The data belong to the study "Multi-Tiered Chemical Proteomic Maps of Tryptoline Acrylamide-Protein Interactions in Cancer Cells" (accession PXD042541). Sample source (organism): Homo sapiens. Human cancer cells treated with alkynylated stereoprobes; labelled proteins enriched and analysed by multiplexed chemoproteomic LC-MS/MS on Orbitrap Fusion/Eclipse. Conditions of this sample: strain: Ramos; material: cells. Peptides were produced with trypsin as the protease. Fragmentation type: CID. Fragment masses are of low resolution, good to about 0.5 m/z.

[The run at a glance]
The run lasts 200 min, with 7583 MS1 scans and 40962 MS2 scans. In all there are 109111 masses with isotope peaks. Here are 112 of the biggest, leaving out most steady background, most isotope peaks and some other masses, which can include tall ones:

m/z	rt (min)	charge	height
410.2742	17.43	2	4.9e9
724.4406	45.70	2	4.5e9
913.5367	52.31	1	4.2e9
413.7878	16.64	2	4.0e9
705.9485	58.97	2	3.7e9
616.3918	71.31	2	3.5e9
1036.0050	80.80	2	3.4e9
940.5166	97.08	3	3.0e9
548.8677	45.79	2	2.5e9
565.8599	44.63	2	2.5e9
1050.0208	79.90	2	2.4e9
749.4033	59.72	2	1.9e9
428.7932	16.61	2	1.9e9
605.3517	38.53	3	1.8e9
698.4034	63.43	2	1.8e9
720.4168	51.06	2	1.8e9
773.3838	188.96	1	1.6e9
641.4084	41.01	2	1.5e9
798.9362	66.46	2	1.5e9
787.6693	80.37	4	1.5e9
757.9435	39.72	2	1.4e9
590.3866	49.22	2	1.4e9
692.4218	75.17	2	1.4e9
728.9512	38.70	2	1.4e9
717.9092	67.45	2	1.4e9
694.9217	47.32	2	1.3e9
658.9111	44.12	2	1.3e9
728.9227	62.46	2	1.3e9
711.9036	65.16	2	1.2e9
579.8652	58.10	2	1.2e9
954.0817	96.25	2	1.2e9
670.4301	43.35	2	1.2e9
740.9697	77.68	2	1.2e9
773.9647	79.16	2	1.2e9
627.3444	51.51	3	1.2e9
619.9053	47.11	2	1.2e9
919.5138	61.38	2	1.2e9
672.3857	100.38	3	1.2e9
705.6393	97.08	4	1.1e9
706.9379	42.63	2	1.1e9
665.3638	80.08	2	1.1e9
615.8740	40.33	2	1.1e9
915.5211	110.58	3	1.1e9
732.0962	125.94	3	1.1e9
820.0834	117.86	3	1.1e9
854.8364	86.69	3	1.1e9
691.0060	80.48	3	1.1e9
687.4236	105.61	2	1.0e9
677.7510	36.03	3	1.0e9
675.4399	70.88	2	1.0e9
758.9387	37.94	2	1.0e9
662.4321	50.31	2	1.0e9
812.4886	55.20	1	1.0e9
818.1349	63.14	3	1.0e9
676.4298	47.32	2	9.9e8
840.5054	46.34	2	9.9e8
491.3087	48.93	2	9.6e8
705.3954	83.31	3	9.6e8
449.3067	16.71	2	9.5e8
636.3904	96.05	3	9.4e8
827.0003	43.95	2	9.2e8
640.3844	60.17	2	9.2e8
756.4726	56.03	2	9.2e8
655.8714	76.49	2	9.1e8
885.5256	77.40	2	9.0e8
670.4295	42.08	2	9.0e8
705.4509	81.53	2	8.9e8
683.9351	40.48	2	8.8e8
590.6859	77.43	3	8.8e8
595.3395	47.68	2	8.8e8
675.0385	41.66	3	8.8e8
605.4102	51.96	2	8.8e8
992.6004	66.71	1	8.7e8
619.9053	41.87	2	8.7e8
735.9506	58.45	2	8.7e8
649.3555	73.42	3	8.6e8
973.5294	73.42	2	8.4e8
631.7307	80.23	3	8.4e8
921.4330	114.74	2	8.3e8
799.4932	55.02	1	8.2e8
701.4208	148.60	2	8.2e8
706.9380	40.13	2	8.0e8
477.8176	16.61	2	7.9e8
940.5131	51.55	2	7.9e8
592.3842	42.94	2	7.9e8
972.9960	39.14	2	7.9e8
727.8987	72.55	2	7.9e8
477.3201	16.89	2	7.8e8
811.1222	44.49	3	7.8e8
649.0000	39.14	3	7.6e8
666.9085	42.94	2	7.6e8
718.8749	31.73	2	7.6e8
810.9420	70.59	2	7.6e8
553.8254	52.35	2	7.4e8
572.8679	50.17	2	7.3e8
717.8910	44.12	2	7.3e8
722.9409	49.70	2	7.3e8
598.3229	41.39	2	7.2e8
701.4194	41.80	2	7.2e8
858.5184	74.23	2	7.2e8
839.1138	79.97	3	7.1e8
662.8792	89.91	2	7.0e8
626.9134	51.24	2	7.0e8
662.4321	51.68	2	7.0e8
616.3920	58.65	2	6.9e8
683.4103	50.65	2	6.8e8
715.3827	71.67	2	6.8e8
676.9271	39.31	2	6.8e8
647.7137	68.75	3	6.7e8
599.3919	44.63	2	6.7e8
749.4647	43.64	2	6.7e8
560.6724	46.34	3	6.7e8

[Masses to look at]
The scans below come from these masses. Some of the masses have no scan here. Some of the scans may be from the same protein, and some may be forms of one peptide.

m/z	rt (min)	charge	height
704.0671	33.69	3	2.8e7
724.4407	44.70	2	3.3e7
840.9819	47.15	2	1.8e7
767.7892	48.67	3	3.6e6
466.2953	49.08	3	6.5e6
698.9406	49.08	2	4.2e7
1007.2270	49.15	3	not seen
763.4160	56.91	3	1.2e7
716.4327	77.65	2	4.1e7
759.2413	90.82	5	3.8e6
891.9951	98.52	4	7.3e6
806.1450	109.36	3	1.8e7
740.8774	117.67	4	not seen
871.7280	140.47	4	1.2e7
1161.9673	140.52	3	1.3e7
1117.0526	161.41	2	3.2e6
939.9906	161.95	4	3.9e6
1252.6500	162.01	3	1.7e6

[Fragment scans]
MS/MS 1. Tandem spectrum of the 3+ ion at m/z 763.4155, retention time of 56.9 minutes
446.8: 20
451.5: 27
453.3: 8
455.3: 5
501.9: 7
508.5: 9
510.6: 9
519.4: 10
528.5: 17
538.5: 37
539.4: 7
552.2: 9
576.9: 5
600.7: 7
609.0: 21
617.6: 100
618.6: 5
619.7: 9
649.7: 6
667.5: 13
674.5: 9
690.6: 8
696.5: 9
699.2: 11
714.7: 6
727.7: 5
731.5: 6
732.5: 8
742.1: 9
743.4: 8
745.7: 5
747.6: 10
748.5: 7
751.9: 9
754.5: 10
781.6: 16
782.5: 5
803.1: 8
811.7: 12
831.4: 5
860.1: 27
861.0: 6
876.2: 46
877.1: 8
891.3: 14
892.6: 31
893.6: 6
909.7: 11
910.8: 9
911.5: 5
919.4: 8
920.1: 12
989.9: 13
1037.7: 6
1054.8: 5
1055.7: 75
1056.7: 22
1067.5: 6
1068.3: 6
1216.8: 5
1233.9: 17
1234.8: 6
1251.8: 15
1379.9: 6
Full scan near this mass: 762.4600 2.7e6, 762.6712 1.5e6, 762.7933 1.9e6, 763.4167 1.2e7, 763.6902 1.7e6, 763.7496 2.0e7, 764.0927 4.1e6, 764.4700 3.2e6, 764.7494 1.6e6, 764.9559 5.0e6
Candidates:
- [TMTpro]-QITNMYPVQQNESK[TMTpro] (0.99)
Source protein: Shugoshin 2 (SGO2, Q562F6)
Labelled peaks: y1 (451.5) | y5++ (455.3) | y6++ (519.4) | b2-H2O (528.5) | y2 (538.5) | y2 isotope (539.4) | b7++ (576.9) | y8++ (617.6) | y3 (667.5) | y9++ (699.2) | b10-H2O++ (745.7) | b10++ (754.5) | y4 (781.6) | y4 isotope (782.5) | b11++ (811.7) | b12++ (876.2) | b5 (892.6) | b5 isotope (893.6) | y5 (909.7) | b6 (1055.7) | b6 isotope (1056.7) | y8-NH3 (1216.8) | y8 (1233.9) | b8 (1251.8) | b9 (1379.9)

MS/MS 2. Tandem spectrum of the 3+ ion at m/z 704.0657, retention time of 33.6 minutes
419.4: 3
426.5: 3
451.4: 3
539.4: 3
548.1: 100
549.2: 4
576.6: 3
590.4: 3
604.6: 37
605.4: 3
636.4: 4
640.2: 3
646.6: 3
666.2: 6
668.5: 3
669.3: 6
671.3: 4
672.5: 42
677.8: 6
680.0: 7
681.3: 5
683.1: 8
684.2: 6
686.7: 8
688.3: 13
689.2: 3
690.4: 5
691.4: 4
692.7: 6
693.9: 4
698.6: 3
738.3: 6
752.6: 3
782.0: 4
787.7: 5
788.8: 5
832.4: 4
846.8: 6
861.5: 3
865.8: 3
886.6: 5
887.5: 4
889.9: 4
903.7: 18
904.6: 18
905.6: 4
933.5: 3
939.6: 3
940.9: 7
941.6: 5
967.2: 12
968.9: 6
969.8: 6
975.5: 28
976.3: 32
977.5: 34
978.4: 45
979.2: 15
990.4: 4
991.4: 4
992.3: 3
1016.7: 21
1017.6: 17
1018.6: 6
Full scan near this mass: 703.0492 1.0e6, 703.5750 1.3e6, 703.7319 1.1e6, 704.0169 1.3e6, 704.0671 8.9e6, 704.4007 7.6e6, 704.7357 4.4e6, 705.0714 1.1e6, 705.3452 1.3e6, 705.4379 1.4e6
Candidates:
- [TMTpro]-NK[TMTpro]QDLPGLSSESAR (0.95)
Source protein: Shugoshin 2 (SGO2, Q562F6)
Labelled peaks: b1 (419.4) | b4++ (548.1) | b5++ (604.6) | y6 (636.4) | b7-H2O++ (672.5) | y9 (903.7) | y10 (1016.7) | y10 isotope (1017.6)

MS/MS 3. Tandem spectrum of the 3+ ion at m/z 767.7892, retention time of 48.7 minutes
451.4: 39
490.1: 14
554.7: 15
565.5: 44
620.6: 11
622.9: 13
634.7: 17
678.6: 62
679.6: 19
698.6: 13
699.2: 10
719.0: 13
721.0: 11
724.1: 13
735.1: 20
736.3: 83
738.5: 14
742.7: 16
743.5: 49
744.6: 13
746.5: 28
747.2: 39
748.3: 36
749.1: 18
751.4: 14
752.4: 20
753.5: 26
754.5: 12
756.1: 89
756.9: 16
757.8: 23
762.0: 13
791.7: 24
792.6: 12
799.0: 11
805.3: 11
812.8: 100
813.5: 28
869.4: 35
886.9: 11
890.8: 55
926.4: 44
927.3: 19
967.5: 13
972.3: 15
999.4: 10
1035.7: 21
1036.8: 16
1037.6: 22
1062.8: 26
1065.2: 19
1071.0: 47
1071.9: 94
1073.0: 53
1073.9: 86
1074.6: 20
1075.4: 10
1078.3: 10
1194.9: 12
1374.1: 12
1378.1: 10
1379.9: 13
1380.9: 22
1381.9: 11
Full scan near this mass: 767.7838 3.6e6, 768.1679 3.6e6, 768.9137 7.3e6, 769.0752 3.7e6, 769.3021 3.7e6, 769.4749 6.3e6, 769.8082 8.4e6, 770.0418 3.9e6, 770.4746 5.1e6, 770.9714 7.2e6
Candidates:
- [TMTpro]-QK[TMTpro]LEC[Carbamidomethyl]QDIINK[TMTpro] (0.99)
Source protein: Shugoshin 2 (SGO2, Q562F6)
Labelled peaks: y1 (451.4) | b3++ (490.1) | b4++ (554.7) | y2 (565.5) | b5++ (634.7) | y3 (678.6) | y3 isotope (679.6) | b6++ (698.6) | y9++ (719.0) | b7-H2O++ (747.2) | b7++ (756.1) | precursor-H2O+++ (762.0) | y4 (791.7) | y4 isotope (792.6) | b8++ (812.8) | b9++ (869.4) | b10++ (926.4) | y7 (1194.9)

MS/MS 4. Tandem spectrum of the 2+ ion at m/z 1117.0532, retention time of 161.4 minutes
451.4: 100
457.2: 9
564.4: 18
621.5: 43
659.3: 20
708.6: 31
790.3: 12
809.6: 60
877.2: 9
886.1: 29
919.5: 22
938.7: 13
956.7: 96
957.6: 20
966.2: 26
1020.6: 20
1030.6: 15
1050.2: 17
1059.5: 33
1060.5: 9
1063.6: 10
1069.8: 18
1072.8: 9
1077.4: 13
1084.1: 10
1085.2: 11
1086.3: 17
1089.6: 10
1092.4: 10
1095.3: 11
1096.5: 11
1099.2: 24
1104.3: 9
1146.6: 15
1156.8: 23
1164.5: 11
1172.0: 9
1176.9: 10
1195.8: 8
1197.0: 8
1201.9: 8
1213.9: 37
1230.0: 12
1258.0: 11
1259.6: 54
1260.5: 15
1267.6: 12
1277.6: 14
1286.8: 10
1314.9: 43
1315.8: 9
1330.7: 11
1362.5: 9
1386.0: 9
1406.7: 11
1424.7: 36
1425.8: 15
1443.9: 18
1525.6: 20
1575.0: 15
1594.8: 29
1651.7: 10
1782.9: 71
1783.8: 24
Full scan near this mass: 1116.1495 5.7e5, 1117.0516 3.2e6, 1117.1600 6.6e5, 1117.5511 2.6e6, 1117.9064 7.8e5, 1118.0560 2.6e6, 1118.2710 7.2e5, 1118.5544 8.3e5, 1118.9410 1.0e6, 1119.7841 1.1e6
Candidates:
- [Acetyl]-MEC[Carbamidomethyl]PVMETGSLFTSGIK[TMTpro] (0.99)
Source protein: Shugoshin 2 (SGO2, Q562F6)
Labelled peaks: y1 (451.4) | y2 (564.4) | y3 (621.5) | b5 (659.3) | y4 (708.6) | b6 (790.3) | y5 (809.6) | y14++ (886.1) | b7 (919.5) | y6-H2O (938.7) | y6 (956.7) | y6 isotope (957.6) | y15++ (966.2) | b8 (1020.6) | y16++ (1030.6) | b9-H2O (1059.5) | b9-H2O isotope (1060.5) | y7 (1069.8) | b9 (1077.4) | b10-H2O (1146.6) | y8 (1156.8) | b10 (1164.5) | y9-H2O (1195.8) | y9 (1213.9) | b11-H2O (1259.6) | b11-H2O isotope (1260.5) | b11 (1277.6) | y10 (1314.9) | y10 isotope (1315.8) | b12-H2O (1406.7) | b12 (1424.7) | b12 isotope (1425.8) | y11 (1443.9) | b13 (1525.6) | y12 (1575.0) | b14-H2O (1594.8) | b15-H2O (1651.7) | b16 (1782.9) | b16 isotope (1783.8)

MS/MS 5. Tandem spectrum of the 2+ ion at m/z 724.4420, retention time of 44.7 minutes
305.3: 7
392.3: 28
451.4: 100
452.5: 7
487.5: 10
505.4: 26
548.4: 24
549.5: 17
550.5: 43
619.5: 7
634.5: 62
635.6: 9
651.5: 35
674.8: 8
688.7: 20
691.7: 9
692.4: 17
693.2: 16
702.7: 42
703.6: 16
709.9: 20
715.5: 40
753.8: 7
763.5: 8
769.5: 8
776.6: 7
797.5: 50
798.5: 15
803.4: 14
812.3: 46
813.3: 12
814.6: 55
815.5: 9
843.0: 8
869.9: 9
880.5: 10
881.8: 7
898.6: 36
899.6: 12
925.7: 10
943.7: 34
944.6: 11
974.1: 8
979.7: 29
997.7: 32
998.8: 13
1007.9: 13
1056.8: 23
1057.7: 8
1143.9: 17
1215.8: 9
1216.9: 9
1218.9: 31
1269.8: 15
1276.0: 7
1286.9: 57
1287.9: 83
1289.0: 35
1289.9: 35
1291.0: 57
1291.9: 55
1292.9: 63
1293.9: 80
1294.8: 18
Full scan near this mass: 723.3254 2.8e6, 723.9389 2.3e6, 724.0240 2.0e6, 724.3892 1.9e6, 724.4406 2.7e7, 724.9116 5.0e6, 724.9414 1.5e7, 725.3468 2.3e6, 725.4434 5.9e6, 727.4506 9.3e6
Candidates:
- [TMTpro]-SIEYTVK[TMTpro] (0.99)
Source protein: Shugoshin 2 (SGO2, Q562F6)
Labelled peaks: b1 (392.3) | y1 (451.4) | y1 isotope (452.5) | b2-H2O (487.5) | b2 (505.4) | y2 (550.5) | b3 (634.5) | b3 isotope (635.6) | y3 (651.5) | precursor-H2O++ (715.5) | a4 (769.5) | b4 (797.5) | b4 isotope (798.5) | y4 (814.6) | y4 isotope (815.5) | b5-H2O (880.5) | b5 (898.6) | b5 isotope (899.6) | y5-H2O (925.7) | y5 (943.7) | y5 isotope (944.6) | b6-H2O (979.7) | b6 (997.7) | b6 isotope (998.8) | y6 (1056.8) | y6 isotope (1057.7)

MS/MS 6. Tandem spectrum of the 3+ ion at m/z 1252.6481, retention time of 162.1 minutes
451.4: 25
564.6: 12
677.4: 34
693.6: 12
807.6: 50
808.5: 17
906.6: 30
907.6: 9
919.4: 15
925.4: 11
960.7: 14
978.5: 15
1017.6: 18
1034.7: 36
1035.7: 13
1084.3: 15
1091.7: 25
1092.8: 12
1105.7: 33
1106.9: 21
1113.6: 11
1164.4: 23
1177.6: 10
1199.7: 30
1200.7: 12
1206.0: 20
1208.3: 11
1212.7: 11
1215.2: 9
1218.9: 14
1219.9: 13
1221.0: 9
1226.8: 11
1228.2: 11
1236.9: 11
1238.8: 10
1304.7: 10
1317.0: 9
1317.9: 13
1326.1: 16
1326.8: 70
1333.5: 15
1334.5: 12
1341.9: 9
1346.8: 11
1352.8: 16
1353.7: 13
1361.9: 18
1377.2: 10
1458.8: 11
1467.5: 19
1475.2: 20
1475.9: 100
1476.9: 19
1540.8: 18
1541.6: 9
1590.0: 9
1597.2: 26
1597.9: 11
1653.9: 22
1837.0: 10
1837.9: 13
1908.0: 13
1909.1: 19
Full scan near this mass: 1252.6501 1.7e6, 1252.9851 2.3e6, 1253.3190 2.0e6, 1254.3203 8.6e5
Candidates:
- [TMTpro]-GAEDPGFIFNNEQLAQMNEQLAQVNELK[TMTpro] (0.99)
Source protein: Shugoshin 2 (SGO2, Q562F6)
Labelled peaks: y1 (451.4) | y2 (564.6) | b4 (677.4) | y3 (693.6) | y4 (807.6) | y4 isotope (808.5) | y5 (906.6) | y5 isotope (907.6) | b14++ (919.4) | y13++ (925.4) | y14++ (960.7) | b7 (978.5) | y6 (1034.7) | y6 isotope (1035.7) | b17++ (1084.3) | b8 (1091.7) | b8 isotope (1092.8) | y7 (1105.7) | y7 isotope (1106.9) | y8 (1218.9) | y8 isotope (1219.9) | b9 (1238.8) | b21++ (1326.1) | y20++ (1333.5) | y9 (1346.8) | b10 or b22-H2O++ (1352.8) | b22++ (1361.9) | b24++ (1475.2) | y10 (1475.9) | y10 isotope (1476.9) | y24++ (1540.8) | y11 (1590.0) | y25++ (1597.9) | b14 (1837.0) | b14 isotope (1837.9) | b15 (1908.0) | b15 isotope (1909.1)

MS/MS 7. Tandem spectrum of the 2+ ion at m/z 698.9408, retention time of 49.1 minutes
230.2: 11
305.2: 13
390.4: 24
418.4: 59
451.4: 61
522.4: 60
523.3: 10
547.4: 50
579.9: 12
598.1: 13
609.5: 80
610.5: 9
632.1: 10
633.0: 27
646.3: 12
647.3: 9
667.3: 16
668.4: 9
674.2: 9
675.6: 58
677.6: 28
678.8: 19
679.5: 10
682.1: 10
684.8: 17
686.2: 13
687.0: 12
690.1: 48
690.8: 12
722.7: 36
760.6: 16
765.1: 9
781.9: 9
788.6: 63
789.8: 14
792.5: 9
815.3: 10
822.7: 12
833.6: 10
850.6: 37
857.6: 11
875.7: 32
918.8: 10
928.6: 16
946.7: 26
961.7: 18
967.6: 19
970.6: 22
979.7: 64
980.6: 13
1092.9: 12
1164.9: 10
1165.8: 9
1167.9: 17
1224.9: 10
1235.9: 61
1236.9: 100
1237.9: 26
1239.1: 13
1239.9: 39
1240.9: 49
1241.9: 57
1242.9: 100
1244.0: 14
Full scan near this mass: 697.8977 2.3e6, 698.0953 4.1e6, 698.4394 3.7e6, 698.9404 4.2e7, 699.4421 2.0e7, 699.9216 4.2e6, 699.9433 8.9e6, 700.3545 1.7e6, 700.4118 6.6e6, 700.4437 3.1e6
Candidates:
- [TMTpro]-LEQLSAK[TMTpro] (0.99)
Source protein: 5-cytosine rRNA methyltransferase NSUN4 (NSUN4, Q96CB9)
Labelled peaks: a1 (390.4) | b1 (418.4) | y1 (451.4) | y2 (522.4) | y2 isotope (523.3) | b2 (547.4) | y3 (609.5) | y3 isotope (610.5) | b3 (675.6) | precursor-H2O++ (690.1) | y4 (722.7) | a4 (760.6) | b4 (788.6) | y5-NH3 (833.6) | y5 (850.6) | b5-H2O (857.6) | b5 (875.7) | b6-H2O (928.6) | b6 (946.7) | y6-H2O (961.7) | y6 (979.7) | y6 isotope (980.6)

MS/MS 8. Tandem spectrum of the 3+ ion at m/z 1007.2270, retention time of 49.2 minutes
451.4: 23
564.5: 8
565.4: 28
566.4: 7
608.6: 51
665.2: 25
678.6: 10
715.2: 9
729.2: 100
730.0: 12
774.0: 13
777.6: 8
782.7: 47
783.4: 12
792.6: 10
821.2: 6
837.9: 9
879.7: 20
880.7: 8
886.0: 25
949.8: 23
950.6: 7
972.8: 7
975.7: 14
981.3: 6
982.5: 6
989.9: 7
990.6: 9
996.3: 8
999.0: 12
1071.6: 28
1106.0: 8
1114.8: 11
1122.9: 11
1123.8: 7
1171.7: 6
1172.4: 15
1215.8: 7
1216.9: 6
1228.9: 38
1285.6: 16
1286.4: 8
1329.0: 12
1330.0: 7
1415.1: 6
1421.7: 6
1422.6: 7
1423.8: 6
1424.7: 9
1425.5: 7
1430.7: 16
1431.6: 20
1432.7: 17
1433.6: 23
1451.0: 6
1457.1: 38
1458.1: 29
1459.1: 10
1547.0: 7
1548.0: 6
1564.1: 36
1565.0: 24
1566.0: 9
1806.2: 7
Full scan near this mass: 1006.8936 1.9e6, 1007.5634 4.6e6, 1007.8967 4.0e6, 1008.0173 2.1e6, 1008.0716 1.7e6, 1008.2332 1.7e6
Candidates:
- [TMTpro]-K[TMTpro]YVTDIQPSEQNESNINK[TMTpro] (0.99)
Source protein: Shugoshin 2 (SGO2, Q562F6)
Labelled peaks: y1 (451.4) | y2 (565.4) | y2 isotope (566.4) | b5++ (608.6) | b6++ (665.2) | y3 (678.6) | b7++ (729.2) | b8++ (777.6) | y11++ (782.7) | y4 (792.6) | b9++ (821.2) | y5 (879.7) | y5 isotope (880.7) | b10++ (886.0) | b11++ (949.8) | y6-H2O (990.6) | b14-H2O++ (1106.0) | b14++ (1114.8) | y7 (1122.9) | y7 isotope (1123.8) | b15++ (1171.7) | b5 (1215.8) | b17++ (1285.6) | b6 (1329.0) | b6 isotope (1330.0) | b7 (1457.1) | b7 isotope (1458.1) | y11-NH3 (1547.0) | y11-NH3 isotope (1548.0) | y11 (1564.1) | y11 isotope (1565.0)

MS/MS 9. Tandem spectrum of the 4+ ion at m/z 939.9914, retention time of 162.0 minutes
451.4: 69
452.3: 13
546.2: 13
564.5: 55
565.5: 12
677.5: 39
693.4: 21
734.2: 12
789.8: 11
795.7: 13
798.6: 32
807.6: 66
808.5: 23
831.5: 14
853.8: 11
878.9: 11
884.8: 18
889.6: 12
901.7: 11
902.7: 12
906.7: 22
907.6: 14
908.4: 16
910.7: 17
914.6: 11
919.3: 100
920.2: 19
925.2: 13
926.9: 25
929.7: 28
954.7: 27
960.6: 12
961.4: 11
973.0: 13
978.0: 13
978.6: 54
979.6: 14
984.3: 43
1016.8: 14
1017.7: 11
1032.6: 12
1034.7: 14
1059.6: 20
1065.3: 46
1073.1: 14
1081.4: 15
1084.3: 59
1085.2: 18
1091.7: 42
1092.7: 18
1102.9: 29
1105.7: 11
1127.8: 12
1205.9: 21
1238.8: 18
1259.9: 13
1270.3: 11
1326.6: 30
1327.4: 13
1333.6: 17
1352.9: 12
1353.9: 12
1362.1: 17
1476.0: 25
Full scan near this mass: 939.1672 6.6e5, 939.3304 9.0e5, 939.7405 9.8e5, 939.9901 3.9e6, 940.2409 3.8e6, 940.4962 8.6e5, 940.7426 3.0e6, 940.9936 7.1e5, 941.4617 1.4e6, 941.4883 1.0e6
Candidates:
- [TMTpro]-GAEDPGFIFNNEQLAQMNEQLAQVNELK[TMTpro] via the M+1 peak (0.50)
- [TMTpro]-GAEDPGFIFN[Deamidated]NEQLAQMNEQLAQVNELK[TMTpro] (0.25)
- [TMTpro]-GAEDPGFIFNN[Deamidated]EQLAQMNEQLAQVNELK[TMTpro] (0.20)
Deamidation and a 13C precursor both add about 1 Da.
Source protein: Shugoshin 2 (SGO2, Q562F6)
Labelled peaks under the best match: y1 (451.4) | y1 isotope (452.3) | y2 (564.5) | y2 isotope (565.5) | b4 (677.5) | y3 (693.4) | y11++ (795.7) | b12++ (798.6) | y4 (807.6) | y4 isotope (808.5) | b6 (831.5) | y5 (906.7) | y5 isotope (907.6) | b14++ (919.3) | y13++ (925.2) | b15++ (954.7) | y14++ or b7-H2O (960.6) | b7 (978.6) | b7 isotope (979.6) | y6 (1034.7) | y16++ (1081.4) | b17++ (1084.3) | b8 (1091.7) | b8 isotope (1092.7) | y7 (1105.7) | b19++ (1205.9) | b9 (1238.8) | y19++ (1259.9) | b21++ (1326.6) | y20++ (1333.6) | b22-H2O++ or b10 (1352.9) | b22++ (1362.1) | y10 (1476.0)

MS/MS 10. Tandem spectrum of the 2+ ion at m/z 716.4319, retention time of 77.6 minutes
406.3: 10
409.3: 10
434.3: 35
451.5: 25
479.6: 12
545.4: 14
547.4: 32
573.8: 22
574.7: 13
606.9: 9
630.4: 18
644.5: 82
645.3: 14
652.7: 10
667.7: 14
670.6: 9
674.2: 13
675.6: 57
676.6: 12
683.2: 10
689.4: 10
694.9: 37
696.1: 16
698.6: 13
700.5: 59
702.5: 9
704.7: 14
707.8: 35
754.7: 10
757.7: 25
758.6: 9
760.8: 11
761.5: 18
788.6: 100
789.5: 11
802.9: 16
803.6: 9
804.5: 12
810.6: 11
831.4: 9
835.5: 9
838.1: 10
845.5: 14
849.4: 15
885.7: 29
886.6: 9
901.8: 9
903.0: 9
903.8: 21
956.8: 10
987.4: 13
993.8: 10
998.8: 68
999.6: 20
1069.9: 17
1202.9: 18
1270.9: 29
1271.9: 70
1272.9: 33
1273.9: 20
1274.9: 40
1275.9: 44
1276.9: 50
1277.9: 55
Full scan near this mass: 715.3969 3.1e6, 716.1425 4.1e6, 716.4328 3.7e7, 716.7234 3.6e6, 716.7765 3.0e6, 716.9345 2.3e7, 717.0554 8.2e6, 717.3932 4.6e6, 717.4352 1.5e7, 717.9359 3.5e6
Candidates:
- [TMTpro]-ELQIPALSTR (0.99)
Source protein: Shugoshin 2 (SGO2, Q562F6)
Labelled peaks: a1 (406.3) | b1 (434.3) | y5 or b2 (547.4) | y6 (644.5) | y6 isotope (645.3) | b3 (675.6) | b3 isotope (676.6) | precursor-H2O++ (707.8) | y7 (757.7) | y7 isotope (758.6) | a4 (760.8) | b4 (788.6) | b4 isotope (789.5) | y8 or b5 (885.7) | b6 (956.8) | y9 (998.8) | y9 isotope (999.6) | b7 (1069.9)

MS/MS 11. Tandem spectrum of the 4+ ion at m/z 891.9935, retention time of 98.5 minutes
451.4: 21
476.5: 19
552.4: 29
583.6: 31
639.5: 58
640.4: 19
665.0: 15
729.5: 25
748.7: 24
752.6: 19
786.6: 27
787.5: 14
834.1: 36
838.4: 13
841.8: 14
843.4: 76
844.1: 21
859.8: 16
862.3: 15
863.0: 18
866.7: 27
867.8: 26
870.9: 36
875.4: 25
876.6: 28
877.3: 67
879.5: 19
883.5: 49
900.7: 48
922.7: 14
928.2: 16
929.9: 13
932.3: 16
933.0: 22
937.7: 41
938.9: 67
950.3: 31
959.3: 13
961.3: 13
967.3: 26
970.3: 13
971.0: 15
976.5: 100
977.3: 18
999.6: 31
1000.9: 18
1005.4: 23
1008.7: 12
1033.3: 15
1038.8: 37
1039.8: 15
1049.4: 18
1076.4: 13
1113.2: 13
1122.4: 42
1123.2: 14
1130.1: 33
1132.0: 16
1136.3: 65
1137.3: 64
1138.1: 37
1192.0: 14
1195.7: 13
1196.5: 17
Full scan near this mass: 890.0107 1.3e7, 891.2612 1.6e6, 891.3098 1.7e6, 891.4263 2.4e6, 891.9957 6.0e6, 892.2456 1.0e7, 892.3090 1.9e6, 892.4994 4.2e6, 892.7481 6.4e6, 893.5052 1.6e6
Candidates:
- [TMTpro]-DK[TMTpro]VTIYENLDVTNEFHTANLSTK[TMTpro] (0.99)
Source protein: Shugoshin 2 (SGO2, Q562F6)
Labelled peaks: y1 (451.4) | b3++ (476.5) | y2 (552.4) | b5++ (583.6) | y3 (639.5) | y3 isotope (640.4) | b6++ (665.0) | b7++ (729.5) | y4 (752.6) | b8++ (786.6) | y12++ (834.1) | b9++ or b16+++ (843.4) | y5 (866.7) | y13++ (883.5) | b10++ or b18+++ (900.7) | y6 (937.7) | b19+++ (938.9) | b11++ (950.3) | b20+++ (976.5) | b12++ (1000.9) | y7 (1038.8) | y7 isotope (1039.8) | b14-H2O++ (1113.2) | b14++ (1122.4) | b15++ (1195.7)

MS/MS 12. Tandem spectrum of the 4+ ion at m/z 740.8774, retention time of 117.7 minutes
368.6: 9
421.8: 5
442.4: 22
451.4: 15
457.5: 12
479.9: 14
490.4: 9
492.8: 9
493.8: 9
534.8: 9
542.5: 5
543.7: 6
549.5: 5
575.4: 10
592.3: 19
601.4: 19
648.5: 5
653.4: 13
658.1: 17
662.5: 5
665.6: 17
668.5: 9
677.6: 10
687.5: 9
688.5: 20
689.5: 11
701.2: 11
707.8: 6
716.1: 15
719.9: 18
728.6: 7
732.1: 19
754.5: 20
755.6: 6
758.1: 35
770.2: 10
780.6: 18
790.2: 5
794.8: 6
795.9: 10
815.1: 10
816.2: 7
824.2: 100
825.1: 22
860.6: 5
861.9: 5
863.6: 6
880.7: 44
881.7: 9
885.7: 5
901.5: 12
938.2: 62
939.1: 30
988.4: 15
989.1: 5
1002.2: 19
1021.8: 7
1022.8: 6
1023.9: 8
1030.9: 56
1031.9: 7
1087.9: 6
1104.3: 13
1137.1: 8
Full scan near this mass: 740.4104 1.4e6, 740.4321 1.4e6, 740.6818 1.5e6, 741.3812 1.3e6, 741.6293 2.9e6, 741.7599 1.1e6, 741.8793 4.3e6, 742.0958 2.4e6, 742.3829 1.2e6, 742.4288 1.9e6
Candidates:
- [TMTpro]-GAGYTFGQDISETFNHAN[Deamidated]GLTLVSR (0.90)
Source protein: Serine/threonine-protein phosphatase 2A catalytic subunit alpha isoform (PPP2CA, P67775) (or a close relative)
Labelled peaks: b3 (490.4) | y5 (575.4) | b4 (653.4) | y12++ (665.6) | y18+++ (668.5) | y19+++ (687.5) | y6 (688.5) | y6 isotope (689.5) | y13++ (716.1) | b5 (754.5) | b5 isotope (755.6) | y21+++ (770.2) | y14++ (780.6) | y15++ (824.2) | y8 (860.6) | y16++ (880.7) | b6 (901.5) | y17++ (938.2) | y18++ (1002.2) | y19++ (1030.9) | y20++ (1104.3) | b19++ (1137.1)

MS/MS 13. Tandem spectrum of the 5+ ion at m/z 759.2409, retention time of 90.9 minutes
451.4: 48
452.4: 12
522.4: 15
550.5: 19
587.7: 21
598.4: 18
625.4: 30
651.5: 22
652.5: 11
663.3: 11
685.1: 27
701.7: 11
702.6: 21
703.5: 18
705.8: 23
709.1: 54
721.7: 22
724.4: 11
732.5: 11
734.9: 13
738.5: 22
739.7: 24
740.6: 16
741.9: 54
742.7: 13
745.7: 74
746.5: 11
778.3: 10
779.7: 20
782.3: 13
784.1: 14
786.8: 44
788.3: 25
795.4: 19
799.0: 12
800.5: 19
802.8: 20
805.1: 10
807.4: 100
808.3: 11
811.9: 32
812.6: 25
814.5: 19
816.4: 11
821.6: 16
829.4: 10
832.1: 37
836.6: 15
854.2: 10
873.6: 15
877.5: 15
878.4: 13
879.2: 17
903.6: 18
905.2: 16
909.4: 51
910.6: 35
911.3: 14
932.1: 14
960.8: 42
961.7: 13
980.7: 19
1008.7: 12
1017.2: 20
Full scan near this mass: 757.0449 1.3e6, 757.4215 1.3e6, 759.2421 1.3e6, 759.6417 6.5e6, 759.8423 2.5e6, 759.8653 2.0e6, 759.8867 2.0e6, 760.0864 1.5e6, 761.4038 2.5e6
Against scan 5, this peptide measures about 2344.30 Da heavier. Recurring here: that scan's y1, y2, y3 and y4.
Candidates:
- [TMTpro]-K[TMTpro]TEIISEVNHLDNDK[TMTpro]SIEYTVK[TMTpro] (0.98)
Source protein: Shugoshin 2 (SGO2, Q562F6)
Labelled peaks: y1 (451.4) | y1 isotope (452.4) | y2 (550.5) | y3 (651.5) | y3 isotope (652.5) | b9++ (811.9) | y4 (814.5) | y11++ (960.8) | y12++ (1017.2)

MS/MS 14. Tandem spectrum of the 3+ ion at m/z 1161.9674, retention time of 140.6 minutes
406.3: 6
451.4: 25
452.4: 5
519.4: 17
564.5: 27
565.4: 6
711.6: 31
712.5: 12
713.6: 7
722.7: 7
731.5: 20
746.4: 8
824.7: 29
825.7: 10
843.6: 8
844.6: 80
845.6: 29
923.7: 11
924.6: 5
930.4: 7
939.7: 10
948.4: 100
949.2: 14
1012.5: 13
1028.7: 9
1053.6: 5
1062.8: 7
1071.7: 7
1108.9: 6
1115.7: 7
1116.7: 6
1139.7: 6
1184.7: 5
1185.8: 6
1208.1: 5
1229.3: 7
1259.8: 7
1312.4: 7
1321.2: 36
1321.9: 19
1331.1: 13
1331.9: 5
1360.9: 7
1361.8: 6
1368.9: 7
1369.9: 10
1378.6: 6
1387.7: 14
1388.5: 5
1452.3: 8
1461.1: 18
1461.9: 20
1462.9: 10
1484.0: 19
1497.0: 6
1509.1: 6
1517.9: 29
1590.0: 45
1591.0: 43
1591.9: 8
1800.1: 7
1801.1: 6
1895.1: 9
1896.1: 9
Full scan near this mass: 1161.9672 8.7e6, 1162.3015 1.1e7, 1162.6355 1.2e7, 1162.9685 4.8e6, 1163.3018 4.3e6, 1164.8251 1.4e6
Candidates:
- [TMTpro]-TLPDIPSSGSTTQPLSTQDNSEVLFLK[TMTpro] (0.99)
Source protein: Shugoshin 2 (SGO2, Q562F6)
Labelled peaks: b1 (406.3) | y1 (451.4) | y1 isotope (452.4) | b2 (519.4) | y2 (564.5) | y2 isotope (565.4) | y3 (711.6) | y3 isotope (712.5) | b4 (731.5) | y4 (824.7) | y4 isotope (825.7) | b5 (844.6) | b5 isotope (845.6) | y5 (923.7) | y5 isotope (924.6) | y14++ (948.4) | y15++ (1012.5) | b7 (1028.7) | y16++ (1062.8) | b8 (1115.7) | b8 isotope (1116.7) | y7 (1139.7) | b10 (1259.8) | y22++ (1321.2) | b23++ (1331.1) | b11 (1360.9) | b11 isotope (1361.8) | y9 (1368.9) | b25++ (1461.1) | b12 (1461.9) | b12 isotope (1462.9) | y10 (1497.0) | b13 (1590.0) | b13 isotope (1591.0) | b15 (1800.1) | b15 isotope (1801.1) | y14 (1895.1) | y14 isotope (1896.1)

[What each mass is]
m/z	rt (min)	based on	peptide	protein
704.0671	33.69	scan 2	[TMTpro]-NK[TMTpro]QDLPGLSSESAR	SGO2
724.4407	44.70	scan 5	[TMTpro]-SIEYTVK[TMTpro]	SGO2
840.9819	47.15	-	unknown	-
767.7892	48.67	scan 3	[TMTpro]-QK[TMTpro]LEC[Carbamidomethyl]QDIINK[TMTpro]	SGO2
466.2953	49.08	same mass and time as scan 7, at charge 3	[TMTpro]-LEQLSAK[TMTpro]	NSUN4
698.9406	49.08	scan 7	[TMTpro]-LEQLSAK[TMTpro]	NSUN4
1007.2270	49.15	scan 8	[TMTpro]-K[TMTpro]YVTDIQPSEQNESNINK[TMTpro]	SGO2
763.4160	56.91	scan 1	[TMTpro]-QITNMYPVQQNESK[TMTpro]	SGO2
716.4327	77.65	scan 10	[TMTpro]-ELQIPALSTR	SGO2
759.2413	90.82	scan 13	[TMTpro]-K[TMTpro]TEIISEVNHLDNDK[TMTpro]SIEYTVK[TMTpro]	SGO2
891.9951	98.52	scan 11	[TMTpro]-DK[TMTpro]VTIYENLDVTNEFHTANLSTK[TMTpro]	SGO2
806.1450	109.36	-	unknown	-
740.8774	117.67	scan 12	[TMTpro]-GAGYTFGQDISETFNHAN[Deamidated]GLTLVSR	PPP2CA (or a close relative)
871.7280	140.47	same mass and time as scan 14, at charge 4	[TMTpro]-TLPDIPSSGSTTQPLSTQDNSEVLFLK[TMTpro]	SGO2
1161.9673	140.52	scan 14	[TMTpro]-TLPDIPSSGSTTQPLSTQDNSEVLFLK[TMTpro]	SGO2
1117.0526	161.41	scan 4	[Acetyl]-MEC[Carbamidomethyl]PVMETGSLFTSGIK[TMTpro]	SGO2
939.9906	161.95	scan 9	[TMTpro]-GAEDPGFIFNNEQLAQMNEQLAQVNELK[TMTpro] via the M+1 peak (uncertain)	SGO2
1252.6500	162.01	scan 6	[TMTpro]-GAEDPGFIFNNEQLAQMNEQLAQVNELK[TMTpro]	SGO2

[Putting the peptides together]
- Scans 1, 2, 3, 4, 5, 6, 8, 9, 10, 11, 13 and 14: 11 peptides of Shugoshin 2 (SGO2, Q562F6). These scans cover residues 1-17, 184-210, 325-338, 444-471, 554-576, 594-611, 666-675, 694-707, 719-740 and 950-960 of its 1265 residues.